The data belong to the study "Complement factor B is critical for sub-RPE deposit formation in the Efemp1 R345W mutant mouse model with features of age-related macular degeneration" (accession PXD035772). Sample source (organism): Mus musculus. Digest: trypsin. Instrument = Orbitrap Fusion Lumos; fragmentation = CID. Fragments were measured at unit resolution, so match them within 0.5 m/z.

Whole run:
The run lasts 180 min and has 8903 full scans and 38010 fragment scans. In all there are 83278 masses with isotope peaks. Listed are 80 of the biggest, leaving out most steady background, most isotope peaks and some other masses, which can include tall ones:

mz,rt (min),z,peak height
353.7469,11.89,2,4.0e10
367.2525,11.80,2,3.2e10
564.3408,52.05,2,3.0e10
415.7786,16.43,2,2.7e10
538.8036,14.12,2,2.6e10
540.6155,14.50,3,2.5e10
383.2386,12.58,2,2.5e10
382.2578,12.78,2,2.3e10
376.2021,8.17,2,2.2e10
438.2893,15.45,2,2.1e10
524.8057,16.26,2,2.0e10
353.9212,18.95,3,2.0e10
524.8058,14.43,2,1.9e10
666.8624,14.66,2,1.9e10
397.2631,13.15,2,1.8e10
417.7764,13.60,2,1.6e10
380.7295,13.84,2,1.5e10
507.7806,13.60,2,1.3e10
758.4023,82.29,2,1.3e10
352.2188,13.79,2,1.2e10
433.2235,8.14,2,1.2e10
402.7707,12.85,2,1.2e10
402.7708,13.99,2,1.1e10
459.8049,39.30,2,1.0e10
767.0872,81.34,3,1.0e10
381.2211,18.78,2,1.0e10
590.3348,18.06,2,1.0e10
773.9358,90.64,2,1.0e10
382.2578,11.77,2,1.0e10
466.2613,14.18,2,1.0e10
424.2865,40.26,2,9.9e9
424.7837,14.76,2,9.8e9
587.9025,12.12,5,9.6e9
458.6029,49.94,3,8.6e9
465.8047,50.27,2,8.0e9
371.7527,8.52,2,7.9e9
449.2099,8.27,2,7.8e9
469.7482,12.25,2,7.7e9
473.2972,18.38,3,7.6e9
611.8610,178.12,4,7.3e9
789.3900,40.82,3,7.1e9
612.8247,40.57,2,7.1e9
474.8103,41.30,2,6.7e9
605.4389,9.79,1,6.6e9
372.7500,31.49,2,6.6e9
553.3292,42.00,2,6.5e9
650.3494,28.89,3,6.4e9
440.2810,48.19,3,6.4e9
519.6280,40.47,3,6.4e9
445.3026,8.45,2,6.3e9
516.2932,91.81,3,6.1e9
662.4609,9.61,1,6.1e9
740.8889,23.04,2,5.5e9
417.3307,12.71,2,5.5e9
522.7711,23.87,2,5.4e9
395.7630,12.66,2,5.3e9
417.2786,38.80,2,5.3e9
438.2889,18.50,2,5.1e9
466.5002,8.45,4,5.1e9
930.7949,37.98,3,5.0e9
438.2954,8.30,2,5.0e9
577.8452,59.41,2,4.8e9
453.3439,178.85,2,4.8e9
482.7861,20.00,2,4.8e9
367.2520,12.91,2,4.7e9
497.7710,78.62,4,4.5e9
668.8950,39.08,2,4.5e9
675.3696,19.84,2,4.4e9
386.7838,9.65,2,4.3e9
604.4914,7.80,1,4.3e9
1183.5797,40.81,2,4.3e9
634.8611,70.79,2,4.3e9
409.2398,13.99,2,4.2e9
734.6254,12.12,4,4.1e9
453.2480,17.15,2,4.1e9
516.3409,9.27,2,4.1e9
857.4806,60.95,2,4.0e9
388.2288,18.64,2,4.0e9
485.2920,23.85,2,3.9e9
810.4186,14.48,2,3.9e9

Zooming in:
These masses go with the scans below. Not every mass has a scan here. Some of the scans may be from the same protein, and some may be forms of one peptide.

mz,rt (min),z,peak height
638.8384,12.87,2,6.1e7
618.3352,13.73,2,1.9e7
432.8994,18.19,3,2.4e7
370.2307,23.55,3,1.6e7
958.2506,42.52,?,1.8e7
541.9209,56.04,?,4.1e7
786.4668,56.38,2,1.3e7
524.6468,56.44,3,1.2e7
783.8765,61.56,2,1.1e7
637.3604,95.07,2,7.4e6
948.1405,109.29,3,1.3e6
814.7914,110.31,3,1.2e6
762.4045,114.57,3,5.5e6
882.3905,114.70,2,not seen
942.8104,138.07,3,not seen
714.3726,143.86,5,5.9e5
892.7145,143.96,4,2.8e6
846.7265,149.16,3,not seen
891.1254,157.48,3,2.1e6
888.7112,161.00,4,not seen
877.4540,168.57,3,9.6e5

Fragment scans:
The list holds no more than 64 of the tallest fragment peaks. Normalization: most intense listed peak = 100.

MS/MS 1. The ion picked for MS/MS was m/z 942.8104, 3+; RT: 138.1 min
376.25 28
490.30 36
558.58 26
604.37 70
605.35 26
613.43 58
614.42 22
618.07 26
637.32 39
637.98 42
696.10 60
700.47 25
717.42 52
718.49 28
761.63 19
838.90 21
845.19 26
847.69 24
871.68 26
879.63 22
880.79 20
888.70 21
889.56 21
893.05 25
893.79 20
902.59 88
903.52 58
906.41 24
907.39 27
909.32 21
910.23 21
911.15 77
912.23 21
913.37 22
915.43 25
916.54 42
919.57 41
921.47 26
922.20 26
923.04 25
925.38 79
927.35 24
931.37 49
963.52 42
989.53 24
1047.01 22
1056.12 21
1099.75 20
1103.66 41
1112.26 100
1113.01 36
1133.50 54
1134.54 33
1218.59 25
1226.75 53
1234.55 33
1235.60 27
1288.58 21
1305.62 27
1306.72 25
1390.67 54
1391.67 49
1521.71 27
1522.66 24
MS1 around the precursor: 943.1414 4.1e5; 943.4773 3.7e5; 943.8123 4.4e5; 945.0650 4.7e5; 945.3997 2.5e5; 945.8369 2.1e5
Call: [+229.1629]-NGLVSSC[+57.0215]SVTGVMSDNSGQLNNK[+229.1629]
ID confidence: high, 99%
From: Microtubule-associated protein (Map4, E9PZ43)
Interpreted peaks: 376.25 [y(1)], 490.30 [y(2)], 604.37 [y(3)], 717.42 [y(4)], 902.59 [y(6)], 989.53 [y(7)], 1103.66 [y(8)], 1218.59 [y(9)], 1305.62 [y(10)], 847.69 [y(14)++], 613.43 [b(4)], 700.47 [b(5)], 1133.50 [b(9)], 1234.55 [b(10)], 1390.67 [b(12)], 696.10 [b(12)++], 1521.71 [b(13)], 761.63 [b(13)++], 919.57 [b(16)++], 1112.26 [b(20)++], 1288.58 [y(10)-NH3], 637.32 [b(11)-H2O++], 605.35 [y(3) isotope], 614.42 [b(4) isotope], 718.49 [y(4) isotope], 903.52 [y(6) isotope], 1134.54 [b(9) isotope], 1235.60 [b(10) isotope], 1306.72 [y(10) isotope], 1391.67 [b(12) isotope], 1522.66 [b(13) isotope]

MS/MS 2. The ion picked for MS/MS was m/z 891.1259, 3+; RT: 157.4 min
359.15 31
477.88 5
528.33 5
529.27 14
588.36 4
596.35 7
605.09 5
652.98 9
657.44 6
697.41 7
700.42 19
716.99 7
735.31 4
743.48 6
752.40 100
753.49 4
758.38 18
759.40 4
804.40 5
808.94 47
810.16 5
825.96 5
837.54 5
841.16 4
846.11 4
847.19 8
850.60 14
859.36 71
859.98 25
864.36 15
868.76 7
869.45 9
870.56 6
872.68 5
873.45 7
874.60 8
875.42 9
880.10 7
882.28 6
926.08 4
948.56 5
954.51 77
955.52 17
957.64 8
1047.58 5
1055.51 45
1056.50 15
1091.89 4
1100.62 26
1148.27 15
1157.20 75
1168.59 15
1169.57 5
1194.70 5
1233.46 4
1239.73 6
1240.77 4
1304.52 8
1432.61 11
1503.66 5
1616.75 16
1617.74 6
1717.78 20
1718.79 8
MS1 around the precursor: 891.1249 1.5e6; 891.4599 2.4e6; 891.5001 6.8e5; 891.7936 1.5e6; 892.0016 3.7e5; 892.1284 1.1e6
Call: [+229.1629]-EELVSSEDDAQALTPVTQGLPSR
ID confidence: high, 99%
From: E3 ubiquitin-protein ligase BRE1B (Rnf40, Q3U319)
Interpreted peaks: 529.27 [y(5)], 657.44 [y(6)], 758.38 [y(7)], 954.51 [y(9)], 477.88 [y(9)++], 1055.51 [y(10)], 528.33 [y(10)++], 1168.59 [y(11)], 1239.73 [y(12)], 700.42 [b(4)], 1233.46 [b(9)], 1304.52 [b(10)], 652.98 [b(10)++], 1432.61 [b(11)], 716.99 [b(11)++], 1503.66 [b(12)], 752.40 [b(12)++], 1616.75 [b(13)], 808.94 [b(13)++], 1717.78 [b(14)], 859.36 [b(14)++], 957.64 [b(16)++], 1100.62 [b(19)++], 825.96 [y(16)-H2O++], 743.48 [b(12)-H2O++], 850.60 [b(14)-H2O++], 948.56 [b(16)-H2O++], 359.15 [y(3) or b(1)], 1148.27 [b(20)-H2O++ or y(22)-H2O++], 1157.20 [y(22)++ or b(20)++], 955.52 [y(9) isotope], 1056.50 [y(10) isotope], 1169.57 [y(11) isotope], 1240.77 [y(12) isotope], 1617.74 [b(13) isotope], 1718.79 [b(14) isotope]

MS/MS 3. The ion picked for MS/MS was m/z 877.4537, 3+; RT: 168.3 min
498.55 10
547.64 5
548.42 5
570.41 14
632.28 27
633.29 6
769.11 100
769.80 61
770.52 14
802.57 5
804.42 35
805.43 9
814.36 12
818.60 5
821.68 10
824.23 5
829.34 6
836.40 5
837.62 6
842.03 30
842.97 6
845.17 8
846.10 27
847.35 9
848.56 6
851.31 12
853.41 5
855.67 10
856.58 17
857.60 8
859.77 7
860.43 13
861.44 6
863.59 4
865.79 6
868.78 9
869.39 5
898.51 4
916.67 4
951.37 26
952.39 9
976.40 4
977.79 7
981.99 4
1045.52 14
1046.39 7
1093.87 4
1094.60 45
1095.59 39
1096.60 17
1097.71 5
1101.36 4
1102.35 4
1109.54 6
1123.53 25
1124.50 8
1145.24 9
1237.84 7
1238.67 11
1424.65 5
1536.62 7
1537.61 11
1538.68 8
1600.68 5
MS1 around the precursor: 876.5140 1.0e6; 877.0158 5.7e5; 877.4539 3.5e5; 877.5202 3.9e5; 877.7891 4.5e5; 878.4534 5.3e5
Call: [+229.1629]-GAIVPAQEVPPPTVPM[+15.9949]DYSW[+3.9949]AR
ID confidence: very low, 30%
From: ATP-citrate synthase (Acly, Q91V92), if the peptide is right
Interpreted peaks: 1045.52 [y(8)], 1536.62 [y(13)], 769.11 [y(13)++], 818.60 [y(14)++], 570.41 [b(4)], 498.55 [b(8)++], 1094.60 [b(9)], 842.03 [b(15)++], 1046.39 [y(8) isotope], 1095.59 [b(9) isotope]

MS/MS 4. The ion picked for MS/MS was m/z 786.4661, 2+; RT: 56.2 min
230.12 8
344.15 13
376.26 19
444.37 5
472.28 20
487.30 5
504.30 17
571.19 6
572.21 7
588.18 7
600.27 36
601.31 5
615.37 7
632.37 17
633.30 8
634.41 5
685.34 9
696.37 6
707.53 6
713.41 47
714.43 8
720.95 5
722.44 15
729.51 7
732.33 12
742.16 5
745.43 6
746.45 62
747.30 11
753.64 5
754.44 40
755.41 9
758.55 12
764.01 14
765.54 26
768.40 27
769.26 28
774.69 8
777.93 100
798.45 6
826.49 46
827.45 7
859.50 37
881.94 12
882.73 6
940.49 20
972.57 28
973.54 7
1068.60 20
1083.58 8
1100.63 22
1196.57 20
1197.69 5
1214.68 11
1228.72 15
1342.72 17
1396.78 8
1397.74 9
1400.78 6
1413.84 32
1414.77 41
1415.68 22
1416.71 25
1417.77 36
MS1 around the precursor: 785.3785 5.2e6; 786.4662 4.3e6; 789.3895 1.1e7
Call: [+229.1629]-NQQLINQQK[+229.1629]
ID confidence: high, 99%
From: Nucleoprotein TPR (Tpr, F6ZDS4)
Interpreted peaks: 376.26 [y(1)], 504.30 [y(2)], 632.37 [y(3)], 746.45 [y(4)], 859.50 [y(5)], 972.57 [y(6)], 1100.63 [y(7)], 1228.72 [y(8)], 344.15 [b(1)], 472.28 [b(2)], 600.27 [b(3)], 713.41 [b(4)], 826.49 [b(5)], 940.49 [b(6)], 1068.60 [b(7)], 1196.57 [b(8)], 487.30 [y(2)-NH3], 615.37 [y(3)-NH3], 729.51 [y(4)-NH3], 1083.58 [y(7)-NH3], 696.37 [b(4)-NH3], 444.37 [a(2)], 572.21 [a(3)], 798.45 [a(5)], 777.93 [precursor-H2O++], 601.31 [b(3) isotope], 633.30 [y(3) isotope], 714.43 [b(4) isotope], 747.30 [y(4) isotope], 827.45 [b(5) isotope], 973.54 [y(6) isotope], 1197.69 [b(8) isotope]

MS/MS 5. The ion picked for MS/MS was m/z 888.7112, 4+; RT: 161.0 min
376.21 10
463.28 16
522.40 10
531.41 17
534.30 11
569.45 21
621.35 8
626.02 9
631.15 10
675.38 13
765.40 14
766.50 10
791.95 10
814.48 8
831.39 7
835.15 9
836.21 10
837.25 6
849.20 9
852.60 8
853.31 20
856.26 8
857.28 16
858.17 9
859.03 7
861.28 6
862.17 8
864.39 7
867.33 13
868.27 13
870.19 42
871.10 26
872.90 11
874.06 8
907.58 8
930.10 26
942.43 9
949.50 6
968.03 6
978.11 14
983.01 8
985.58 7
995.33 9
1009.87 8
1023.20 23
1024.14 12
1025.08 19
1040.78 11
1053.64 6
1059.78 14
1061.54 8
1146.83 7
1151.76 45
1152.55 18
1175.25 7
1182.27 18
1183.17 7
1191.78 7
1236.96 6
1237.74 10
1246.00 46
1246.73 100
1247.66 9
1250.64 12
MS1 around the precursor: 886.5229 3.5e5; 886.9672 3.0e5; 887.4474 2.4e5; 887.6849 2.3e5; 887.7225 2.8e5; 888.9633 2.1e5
Call: [+229.1629]-LQVMIQPSEDIVRPEN[+0.9840]GPEQPQAGSSASK[+229.1629]
ID confidence: fairly high, 95%
From: Sodium- and chloride-dependent GABA transporter 1 (Slc6a1, P31648)
Interpreted peaks: 376.21 [y(1)], 463.28 [y(2)], 534.30 [y(3)], 621.35 [y(4)], 765.40 [y(6)], 1061.54 [y(9)], 531.41 [y(9)++], 907.58 [y(16)++], 985.58 [y(17)++], 814.48 [b(5)], 942.43 [b(6)], 870.19 [b(13)++], 983.01 [b(15)++], 1040.78 [b(16)++], 1182.27 [b(19)++], 1246.00 [b(20)++]

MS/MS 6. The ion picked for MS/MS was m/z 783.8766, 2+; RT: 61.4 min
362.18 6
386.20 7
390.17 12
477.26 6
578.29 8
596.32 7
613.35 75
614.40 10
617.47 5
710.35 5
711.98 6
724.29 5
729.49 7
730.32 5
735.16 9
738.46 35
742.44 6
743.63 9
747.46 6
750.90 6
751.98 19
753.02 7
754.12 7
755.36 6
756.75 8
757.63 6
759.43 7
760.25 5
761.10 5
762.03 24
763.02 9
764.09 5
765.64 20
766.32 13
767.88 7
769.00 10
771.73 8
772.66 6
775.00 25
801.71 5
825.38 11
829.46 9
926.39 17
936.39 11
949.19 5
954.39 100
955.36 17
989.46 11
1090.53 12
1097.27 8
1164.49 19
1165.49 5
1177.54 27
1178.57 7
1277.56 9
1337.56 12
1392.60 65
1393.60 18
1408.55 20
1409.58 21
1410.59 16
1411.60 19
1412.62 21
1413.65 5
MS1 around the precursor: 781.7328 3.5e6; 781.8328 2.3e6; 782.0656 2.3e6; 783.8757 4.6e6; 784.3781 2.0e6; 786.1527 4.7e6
Call: [+229.1629]-C[+57.0215]STC[+57.0215]SEPILDR
ID confidence: high, 99%
From: Thyroid receptor-interacting protein 6 (Trip6, Q9Z1Y4)
Interpreted peaks: 613.35 [y(5)], 742.44 [y(6)], 829.46 [y(7)], 989.46 [y(8)], 1090.53 [y(9)], 1177.54 [y(10)], 390.17 [b(1)], 477.26 [b(2)], 578.29 [b(3)], 738.46 [b(4)], 825.38 [b(5)], 954.39 [b(6)], 1164.49 [b(8)], 1277.56 [b(9)], 1392.60 [b(10)], 386.20 [y(3)-NH3], 596.32 [y(5)-NH3], 936.39 [b(6)-H2O], 362.18 [a(1)], 710.35 [a(4)], 926.39 [a(6)], 775.00 [precursor-H2O++], 614.40 [y(5) isotope], 955.36 [b(6) isotope], 1165.49 [b(8) isotope], 1178.57 [y(10) isotope], 1393.60 [b(10) isotope]

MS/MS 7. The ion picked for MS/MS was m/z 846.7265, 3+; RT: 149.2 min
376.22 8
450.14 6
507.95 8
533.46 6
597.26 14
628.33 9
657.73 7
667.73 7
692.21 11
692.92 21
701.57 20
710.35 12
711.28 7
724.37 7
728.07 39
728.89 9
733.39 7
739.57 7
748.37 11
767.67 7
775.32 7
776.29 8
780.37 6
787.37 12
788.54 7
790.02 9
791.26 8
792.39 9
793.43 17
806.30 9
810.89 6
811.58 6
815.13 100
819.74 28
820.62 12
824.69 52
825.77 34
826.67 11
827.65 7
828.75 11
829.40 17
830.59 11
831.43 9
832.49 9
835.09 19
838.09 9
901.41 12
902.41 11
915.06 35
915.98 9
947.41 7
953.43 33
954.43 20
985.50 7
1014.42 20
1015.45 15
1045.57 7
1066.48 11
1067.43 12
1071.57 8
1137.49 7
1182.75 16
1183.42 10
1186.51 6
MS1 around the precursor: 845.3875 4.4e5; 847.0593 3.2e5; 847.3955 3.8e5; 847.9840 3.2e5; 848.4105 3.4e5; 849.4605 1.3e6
Call: [+229.1629]-YC[+57.0215]AYNIGDQSAINELM[+15.9949]QM[+15.9949]R
ID confidence: high, 99%
From: Signal recognition particle subunit SRP68 (Srp68, Q8BMA6)
Interpreted peaks: 450.14 [y(3)], 597.26 [y(4)], 710.35 [y(5)], 953.43 [y(7)], 1066.48 [y(8)], 1137.49 [y(9)], 787.37 [b(4)], 901.41 [b(5)], 1014.42 [b(6)], 1071.57 [b(7)], 1186.51 [b(8)], 657.73 [b(9)++], 701.57 [b(10)++], 793.43 [b(12)++], 915.06 [b(14)++], 1182.75 [b(18)++], 728.07 [b(11)-H2O++], 711.28 [y(5) isotope], 788.54 [b(4) isotope], 954.43 [y(7) isotope], 1015.45 [b(6) isotope]

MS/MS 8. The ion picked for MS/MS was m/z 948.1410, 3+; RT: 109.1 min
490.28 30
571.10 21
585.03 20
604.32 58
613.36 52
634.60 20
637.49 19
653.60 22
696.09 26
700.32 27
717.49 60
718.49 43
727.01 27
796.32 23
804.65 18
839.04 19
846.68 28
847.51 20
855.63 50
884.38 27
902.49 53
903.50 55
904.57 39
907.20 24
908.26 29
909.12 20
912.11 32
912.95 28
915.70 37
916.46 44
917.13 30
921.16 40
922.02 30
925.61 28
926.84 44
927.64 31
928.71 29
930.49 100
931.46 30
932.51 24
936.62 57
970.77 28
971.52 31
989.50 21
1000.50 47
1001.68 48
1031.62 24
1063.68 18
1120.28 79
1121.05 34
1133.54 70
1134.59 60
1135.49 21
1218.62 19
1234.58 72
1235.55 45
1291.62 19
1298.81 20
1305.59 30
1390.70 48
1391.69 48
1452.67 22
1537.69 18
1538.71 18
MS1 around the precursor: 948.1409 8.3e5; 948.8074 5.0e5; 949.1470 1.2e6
Against scan 1, this peptide measures about 15.99 Da heavier. Recurring here: scan 1's b(12)++, y(2), y(3), y(4), y(6), y(7), y(9) and y(10). Shifted by that mass, divided by the ion's charge: that scan's b(13) to 1537.69, b(20)++ to 1120.28, y(14)++ to 855.63.
Call: [+229.1629]-NGLVSSC[+57.0215]SVTGVM[+15.9949]SDNSGQLNNK[+229.1629]
ID confidence: high, 99%
From: Microtubule-associated protein (Map4, E9PZ43)
Interpreted peaks: 490.28 [y(2)], 604.32 [y(3)], 717.49 [y(4)], 902.49 [y(6)], 989.50 [y(7)], 1218.62 [y(9)], 1305.59 [y(10)], 653.60 [y(10)++], 1452.67 [y(11)], 727.01 [y(11)++], 855.63 [y(14)++], 613.36 [b(4)], 700.32 [b(5)], 1133.54 [b(9)], 1234.58 [b(10)], 1291.62 [b(11)], 1390.70 [b(12)], 696.09 [b(12)++], 1537.69 [b(13)], 1063.68 [b(19)++], 1120.28 [b(20)++], 637.49 [b(11)-H2O++], 796.32 [y(13)-NH3++ or y(13)-H2O++], 1134.59 [b(9) isotope], 1235.55 [b(10) isotope], 1391.69 [b(12) isotope], 1538.71 [b(13) isotope]

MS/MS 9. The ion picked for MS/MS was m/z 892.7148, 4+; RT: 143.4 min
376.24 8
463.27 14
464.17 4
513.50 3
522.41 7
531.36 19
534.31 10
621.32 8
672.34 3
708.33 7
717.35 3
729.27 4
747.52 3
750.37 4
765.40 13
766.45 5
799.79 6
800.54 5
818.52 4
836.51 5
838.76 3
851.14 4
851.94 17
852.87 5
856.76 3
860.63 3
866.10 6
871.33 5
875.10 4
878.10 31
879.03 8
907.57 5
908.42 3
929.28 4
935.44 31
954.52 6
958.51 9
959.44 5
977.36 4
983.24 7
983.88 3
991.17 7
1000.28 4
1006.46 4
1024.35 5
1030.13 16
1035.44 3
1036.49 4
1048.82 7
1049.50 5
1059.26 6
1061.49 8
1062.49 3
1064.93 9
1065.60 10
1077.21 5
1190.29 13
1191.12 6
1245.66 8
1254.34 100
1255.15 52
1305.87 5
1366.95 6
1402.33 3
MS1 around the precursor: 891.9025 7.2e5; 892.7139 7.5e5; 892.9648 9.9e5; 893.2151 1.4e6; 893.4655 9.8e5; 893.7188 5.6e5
Compared with scan 5, the neutral mass is about 16.01 Da heavier. Shared peaks include that scan's y(1), y(2), y(3), y(4), y(6), y(9) and y(9)++. Moved by the same mass, divided by the ion's charge: scan 5's b(6) to 958.51, b(13)++ to 878.10, b(15)++ to 991.17, b(19)++ to 1190.29, b(20)++ to 1254.34.
Call: [+229.1629]-LQVM[+15.9949]IQPSEDIVRPEN[+0.9840]GPEQPQAGSSASK[+229.1629]
ID confidence: fairly high, 95%
From: Sodium- and chloride-dependent GABA transporter 1 (Slc6a1, P31648)
Interpreted peaks: 376.24 [y(1)], 463.27 [y(2)], 534.31 [y(3)], 621.32 [y(4)], 708.33 [y(5)], 765.40 [y(6)], 836.51 [y(7)], 1061.49 [y(9)], 531.36 [y(9)++], 717.35 [b(4)], 958.51 [b(6)], 878.10 [b(13)++], 991.17 [b(15)++], 1077.21 [b(17)++], 1190.29 [b(19)++], 1254.34 [b(20)++], 1402.33 [b(23)++], 818.52 [y(7)-H2O], 464.17 [y(2) isotope], 766.45 [y(6) isotope], 959.44 [b(6) isotope], 1062.49 [y(9) isotope]

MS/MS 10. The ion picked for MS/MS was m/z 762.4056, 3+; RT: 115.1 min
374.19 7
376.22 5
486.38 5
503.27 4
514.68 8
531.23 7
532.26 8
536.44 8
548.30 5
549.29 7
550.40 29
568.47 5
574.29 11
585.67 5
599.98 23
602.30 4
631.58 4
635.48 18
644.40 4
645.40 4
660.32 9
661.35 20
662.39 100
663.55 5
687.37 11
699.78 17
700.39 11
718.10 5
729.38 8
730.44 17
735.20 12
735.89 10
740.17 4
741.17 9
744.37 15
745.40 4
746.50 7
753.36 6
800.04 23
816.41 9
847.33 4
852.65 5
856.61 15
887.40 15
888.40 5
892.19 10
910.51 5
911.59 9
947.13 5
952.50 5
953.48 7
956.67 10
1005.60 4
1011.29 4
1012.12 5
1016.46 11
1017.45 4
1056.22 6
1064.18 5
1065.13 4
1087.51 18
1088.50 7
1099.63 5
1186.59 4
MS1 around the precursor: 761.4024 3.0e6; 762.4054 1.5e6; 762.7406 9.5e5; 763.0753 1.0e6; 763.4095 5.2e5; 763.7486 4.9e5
Call: [+229.1629]-TRDLGAQGAVAEAELAEAQR
ID confidence: high, 99%
From: Laminin subunit alpha-5 (Lama5, Q61001)
Interpreted peaks: 374.19 [y(3)], 503.27 [y(4)], 574.29 [y(5)], 687.37 [y(6)], 816.41 [y(7)], 887.40 [y(8)], 1016.46 [y(9)], 1087.51 [y(10)], 1186.59 [y(11)], 602.30 [b(3)], 514.68 [b(8)++], 1099.63 [b(9)], 550.40 [b(9)++], 599.98 [b(10)++], 635.48 [b(11)++], 699.78 [b(12)++], 735.20 [b(13)++], 800.04 [b(14)++], 856.61 [b(15)++], 892.19 [b(16)++], 956.67 [b(17)++], 1056.22 [b(19)++], 953.48 [b(7)-H2O], 888.40 [y(8) isotope], 1017.45 [y(9) isotope], 1088.50 [y(10) isotope]

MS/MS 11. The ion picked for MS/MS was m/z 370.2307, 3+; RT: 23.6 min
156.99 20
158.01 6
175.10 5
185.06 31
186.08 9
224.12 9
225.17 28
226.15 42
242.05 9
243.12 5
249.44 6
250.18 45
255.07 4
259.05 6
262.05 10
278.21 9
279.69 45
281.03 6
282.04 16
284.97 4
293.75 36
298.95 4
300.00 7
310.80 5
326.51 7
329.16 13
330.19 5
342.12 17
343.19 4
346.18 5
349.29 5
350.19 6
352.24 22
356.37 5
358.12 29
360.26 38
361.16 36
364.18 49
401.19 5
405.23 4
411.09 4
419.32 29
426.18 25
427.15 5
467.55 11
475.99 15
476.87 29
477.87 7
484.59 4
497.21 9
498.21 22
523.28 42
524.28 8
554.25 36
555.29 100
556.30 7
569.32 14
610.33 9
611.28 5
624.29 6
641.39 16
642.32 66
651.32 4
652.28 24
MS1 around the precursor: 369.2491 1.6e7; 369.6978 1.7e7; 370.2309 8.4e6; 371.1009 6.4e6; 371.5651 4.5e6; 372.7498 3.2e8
Call: [+229.1629]-LRSPPGPR
ID confidence: high, 99%
From: Laminin subunit alpha-5 (Lama5, Q61001)
Interpreted peaks: 175.10 [y(1)], 329.16 [y(3)], 426.18 [y(4)], 523.28 [y(5)], 262.05 [y(5)++], 610.33 [y(6)], 250.18 [b(2)++], 293.75 [b(3)++], 342.12 [b(4)++], 419.32 [b(6)++], 569.32 [b(3)-NH3], 364.18 [precursor-H2O+++], 427.15 [y(4) isotope], 524.28 [y(5) isotope], 611.28 [y(6) isotope]

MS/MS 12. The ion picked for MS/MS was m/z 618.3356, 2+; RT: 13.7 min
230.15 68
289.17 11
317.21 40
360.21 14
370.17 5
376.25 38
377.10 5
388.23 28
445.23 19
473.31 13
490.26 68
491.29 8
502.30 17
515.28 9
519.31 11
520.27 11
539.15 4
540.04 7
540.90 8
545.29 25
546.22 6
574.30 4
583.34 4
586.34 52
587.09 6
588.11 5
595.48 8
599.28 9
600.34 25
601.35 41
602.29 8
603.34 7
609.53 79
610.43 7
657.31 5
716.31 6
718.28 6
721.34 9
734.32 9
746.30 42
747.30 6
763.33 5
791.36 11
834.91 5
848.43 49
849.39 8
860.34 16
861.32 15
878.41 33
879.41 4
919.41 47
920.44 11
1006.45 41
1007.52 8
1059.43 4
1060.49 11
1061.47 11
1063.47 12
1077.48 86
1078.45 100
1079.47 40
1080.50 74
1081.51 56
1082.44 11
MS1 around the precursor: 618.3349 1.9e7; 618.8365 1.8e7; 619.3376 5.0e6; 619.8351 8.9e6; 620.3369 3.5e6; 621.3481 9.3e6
Call: [+229.1629]-SAGGDENK[+229.1629]
ID confidence: high, 98%
From: Signal recognition particle subunit SRP68 (Srp68, Q8BMA6)
Interpreted peaks: 376.25 [y(1)], 490.26 [y(2)], 734.32 [y(4)], 791.36 [y(5)], 848.43 [y(6)], 919.41 [y(7)], 317.21 [b(1)], 388.23 [b(2)], 445.23 [b(3)], 502.30 [b(4)], 746.30 [b(6)], 860.34 [b(7)], 473.31 [y(2)-NH3], 601.35 [y(3)-H2O], 716.31 [y(4)-H2O], 370.17 [b(2)-H2O], 599.28 [b(5)-H2O], 289.17 [a(1)], 360.21 [a(2)], 718.28 [a(6)], 609.53 [precursor-H2O++], 377.10 [y(1) isotope], 491.29 [y(2) isotope], 747.30 [b(6) isotope], 849.39 [y(6) isotope], 920.44 [y(7) isotope]

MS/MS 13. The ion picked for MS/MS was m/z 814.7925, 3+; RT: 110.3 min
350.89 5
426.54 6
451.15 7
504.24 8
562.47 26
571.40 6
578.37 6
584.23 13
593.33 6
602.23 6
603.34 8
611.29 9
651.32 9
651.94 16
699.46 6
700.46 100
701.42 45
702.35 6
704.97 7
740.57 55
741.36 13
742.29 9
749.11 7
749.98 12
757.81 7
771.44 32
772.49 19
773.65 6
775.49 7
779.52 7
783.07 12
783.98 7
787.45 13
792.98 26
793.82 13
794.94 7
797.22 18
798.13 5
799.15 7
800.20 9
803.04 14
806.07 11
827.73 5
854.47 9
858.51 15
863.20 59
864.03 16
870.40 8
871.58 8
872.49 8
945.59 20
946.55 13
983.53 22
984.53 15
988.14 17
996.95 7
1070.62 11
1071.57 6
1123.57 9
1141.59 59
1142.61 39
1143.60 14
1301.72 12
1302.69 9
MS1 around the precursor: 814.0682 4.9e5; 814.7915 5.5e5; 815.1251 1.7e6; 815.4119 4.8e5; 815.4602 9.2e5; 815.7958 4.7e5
Call: [+229.1629]-GQPVSTAISAPSTASSAPVQK[+229.1629]
ID confidence: high, 99%
From: Bromodomain PHD finger transcription factor (Bptf, A2A654)
Interpreted peaks: 504.24 [y(2)], 603.34 [y(3)], 700.46 [y(4)], 350.89 [y(4)++], 771.44 [y(5)], 858.51 [y(6)], 945.59 [y(7)], 1301.72 [y(11)], 651.32 [y(11)++], 611.29 [b(4)], 870.40 [b(7)], 983.53 [b(8)], 1070.62 [b(9)], 1141.59 [b(10)], 571.40 [b(10)++], 792.98 [b(15)++], 593.33 [b(4)-H2O], 1123.57 [b(10)-H2O], 562.47 [b(10)-H2O++], 704.97 [b(13)-H2O++], 740.57 [b(14)-H2O++], 863.20 [b(17)-H2O++], 701.42 [y(4) isotope], 772.49 [y(5) isotope], 946.55 [y(7) isotope], 984.53 [b(8) isotope], 1071.57 [b(9) isotope], 1142.61 [b(10) isotope], 1302.69 [y(11) isotope]

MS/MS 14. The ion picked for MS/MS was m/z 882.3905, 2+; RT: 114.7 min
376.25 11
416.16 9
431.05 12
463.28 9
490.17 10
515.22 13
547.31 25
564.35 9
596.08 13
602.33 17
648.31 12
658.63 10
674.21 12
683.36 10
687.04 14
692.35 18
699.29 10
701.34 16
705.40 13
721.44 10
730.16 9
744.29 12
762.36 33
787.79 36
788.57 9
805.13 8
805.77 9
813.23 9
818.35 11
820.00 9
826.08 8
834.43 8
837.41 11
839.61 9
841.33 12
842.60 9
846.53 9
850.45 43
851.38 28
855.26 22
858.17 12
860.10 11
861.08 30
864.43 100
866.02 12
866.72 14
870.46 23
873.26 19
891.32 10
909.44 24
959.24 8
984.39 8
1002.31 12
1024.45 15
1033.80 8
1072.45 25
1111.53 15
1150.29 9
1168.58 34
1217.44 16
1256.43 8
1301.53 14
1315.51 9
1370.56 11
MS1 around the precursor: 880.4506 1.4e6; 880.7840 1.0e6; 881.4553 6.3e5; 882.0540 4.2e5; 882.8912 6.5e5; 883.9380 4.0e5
Call: [+42.0106]-M[+15.9949]DSGFGSDFGGTGGGK[+229.1629]
ID confidence: high, 99%
From: Mitochondrial import inner membrane translocase subunit Tim13 (Timm13, P62075)
Interpreted peaks: 376.25 [y(1)], 490.17 [y(3)], 547.31 [y(4)], 648.31 [y(5)], 705.40 [y(6)], 762.36 [y(7)], 909.44 [y(8)], 1024.45 [y(9)], 1111.53 [y(10)], 1168.58 [y(11)], 1315.51 [y(12)], 687.04 [y(13)++], 787.79 [y(15)++], 596.08 [b(5)], 855.26 [b(8)], 1002.31 [b(9)], 1217.44 [b(12)], 431.05 [b(4)-H2O], 984.39 [b(9)-H2O], 1256.43 [b(13)-H2O], 1370.56 [b(15)-H2O], 873.26 [precursor-H2O++]

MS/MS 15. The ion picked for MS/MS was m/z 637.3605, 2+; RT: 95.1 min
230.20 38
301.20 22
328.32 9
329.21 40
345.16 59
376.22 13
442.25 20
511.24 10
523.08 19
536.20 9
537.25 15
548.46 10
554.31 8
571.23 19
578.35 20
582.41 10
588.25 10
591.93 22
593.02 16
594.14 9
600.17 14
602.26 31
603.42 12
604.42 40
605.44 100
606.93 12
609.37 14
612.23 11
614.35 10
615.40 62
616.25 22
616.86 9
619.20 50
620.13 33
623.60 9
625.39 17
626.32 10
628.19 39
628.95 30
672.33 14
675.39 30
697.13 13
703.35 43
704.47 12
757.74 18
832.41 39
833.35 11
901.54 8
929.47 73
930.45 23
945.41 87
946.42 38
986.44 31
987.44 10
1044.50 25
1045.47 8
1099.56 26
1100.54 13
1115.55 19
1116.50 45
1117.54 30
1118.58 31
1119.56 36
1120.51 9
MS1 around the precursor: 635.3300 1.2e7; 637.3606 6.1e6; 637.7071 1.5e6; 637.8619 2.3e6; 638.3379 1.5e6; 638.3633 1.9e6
Call: [+229.1629]-VLC[+57.0215]TPEGIR
ID confidence: high, 99%
From: Myomesin 2 (Myom2, Q14BI5)
Interpreted peaks: 345.16 [y(3)], 571.23 [y(5)], 672.33 [y(6)], 832.41 [y(7)], 945.41 [y(8)], 329.21 [b(1)], 442.25 [b(2)], 602.26 [b(3)], 703.35 [b(4)], 929.47 [b(6)], 986.44 [b(7)], 1099.56 [b(8)], 301.20 [a(1)], 675.39 [a(4)], 628.19 [precursor-H2O++], 603.42 [b(3) isotope], 704.47 [b(4) isotope], 833.35 [y(7) isotope], 930.45 [b(6) isotope], 946.42 [y(8) isotope], 987.44 [b(7) isotope], 1100.54 [b(8) isotope]

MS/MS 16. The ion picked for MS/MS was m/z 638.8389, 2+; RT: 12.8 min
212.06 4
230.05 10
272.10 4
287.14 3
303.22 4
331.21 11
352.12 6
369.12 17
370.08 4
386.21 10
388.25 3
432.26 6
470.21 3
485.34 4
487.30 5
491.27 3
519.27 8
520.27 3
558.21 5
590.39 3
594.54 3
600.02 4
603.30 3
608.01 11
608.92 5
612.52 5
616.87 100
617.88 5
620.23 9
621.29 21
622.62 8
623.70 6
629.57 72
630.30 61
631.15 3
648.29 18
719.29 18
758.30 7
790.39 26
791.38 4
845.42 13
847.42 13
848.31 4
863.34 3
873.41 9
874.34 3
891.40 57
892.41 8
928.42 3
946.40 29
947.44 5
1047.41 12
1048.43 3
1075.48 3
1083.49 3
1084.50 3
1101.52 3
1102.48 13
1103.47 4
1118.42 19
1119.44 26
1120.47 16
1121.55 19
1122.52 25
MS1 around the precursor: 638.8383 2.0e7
Call: [+229.1629]-TTSEAATPNR
ID confidence: high, 99%
From: Myomesin 2 (Myom2, Q14BI5)
Interpreted peaks: 386.21 [y(3)], 487.30 [y(4)], 558.21 [y(5)], 758.30 [y(7)], 845.42 [y(8)], 946.40 [y(9)], 331.21 [b(1)], 432.26 [b(2)], 519.27 [b(3)], 648.29 [b(4)], 719.29 [b(5)], 790.39 [b(6)], 891.40 [b(7)], 1102.48 [b(9)], 272.10 [y(2)-NH3], 369.12 [y(3)-NH3], 470.21 [y(4)-NH3], 928.42 [y(9)-H2O], 873.41 [b(7)-H2O], 303.22 [a(1)], 491.27 [a(3)], 620.23 [a(4)], 629.57 [precursor-H2O++], 370.08 [y(3)-NH3 isotope], 520.27 [b(3) isotope], 791.38 [b(6) isotope], 874.34 [b(7)-H2O isotope], 892.41 [b(7) isotope], 947.44 [y(9) isotope], 1103.47 [b(9) isotope]

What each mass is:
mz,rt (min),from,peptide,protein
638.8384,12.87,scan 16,[+229.1629]-TTSEAATPNR,Myom2
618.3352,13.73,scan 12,[+229.1629]-SAGGDENK[+229.1629],Srp68
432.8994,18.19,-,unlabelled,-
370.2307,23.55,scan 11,[+229.1629]-LRSPPGPR,Lama5
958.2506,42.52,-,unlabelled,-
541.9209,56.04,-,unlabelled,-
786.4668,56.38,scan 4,[+229.1629]-NQQLINQQK[+229.1629],Tpr
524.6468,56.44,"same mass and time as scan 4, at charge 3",[+229.1629]-NQQLINQQK[+229.1629],Tpr
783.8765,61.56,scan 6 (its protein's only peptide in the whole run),[+229.1629]-C[+57.0215]STC[+57.0215]SEPILDR,Trip6 (rests on one peptide)
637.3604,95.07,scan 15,[+229.1629]-VLC[+57.0215]TPEGIR,Myom2
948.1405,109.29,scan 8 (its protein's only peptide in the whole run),[+229.1629]-NGLVSSC[+57.0215]SVTGVM[+15.9949]SDNSGQLNNK[+229.1629],Map4 (rests on one peptide)
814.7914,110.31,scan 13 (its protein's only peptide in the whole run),[+229.1629]-GQPVSTAISAPSTASSAPVQK[+229.1629],Bptf (rests on one peptide)
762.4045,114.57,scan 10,[+229.1629]-TRDLGAQGAVAEAELAEAQR,Lama5
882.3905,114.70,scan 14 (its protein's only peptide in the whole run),[+42.0106]-M[+15.9949]DSGFGSDFGGTGGGK[+229.1629],Timm13 (rests on one peptide)
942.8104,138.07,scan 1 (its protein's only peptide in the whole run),[+229.1629]-NGLVSSC[+57.0215]SVTGVMSDNSGQLNNK[+229.1629],Map4 (rests on one peptide)
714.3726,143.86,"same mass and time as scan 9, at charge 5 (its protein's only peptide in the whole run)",[+229.1629]-LQVM[+15.9949]IQPSEDIVRPEN[+0.9840]GPEQPQAGSSASK[+229.1629],Slc6a1 (rests on one peptide)
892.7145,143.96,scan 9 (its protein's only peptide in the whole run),[+229.1629]-LQVM[+15.9949]IQPSEDIVRPEN[+0.9840]GPEQPQAGSSASK[+229.1629],Slc6a1 (rests on one peptide)
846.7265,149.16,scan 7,[+229.1629]-YC[+57.0215]AYNIGDQSAINELM[+15.9949]QM[+15.9949]R,Srp68
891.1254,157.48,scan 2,[+229.1629]-EELVSSEDDAQALTPVTQGLPSR,Rnf40
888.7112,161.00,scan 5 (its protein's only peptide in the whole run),[+229.1629]-LQVMIQPSEDIVRPEN[+0.9840]GPEQPQAGSSASK[+229.1629],Slc6a1 (rests on one peptide)
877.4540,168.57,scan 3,[+229.1629]-GAIVPAQEVPPPTVPM[+15.9949]DYSW[+3.9949]AR (only a guess),"Acly, if the peptide is right"

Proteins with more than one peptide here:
- Scans 7 and 12: 2 peptides of Signal recognition particle subunit SRP68 (Srp68, Q8BMA6). These scans cover residues 31-38 and 245-263 of its 625 residues.
- Scans 10 and 11: 2 peptides of Laminin subunit alpha-5 (Lama5, Q61001). These scans cover residues 2221-2228 and 2330-2349 of its 3718 residues.
- Scans 15 and 16: 2 peptides of Myomesin 2 (Myom2, Q14BI5). These scans cover residues 861-870 and 1240-1248 of its 1463 residues.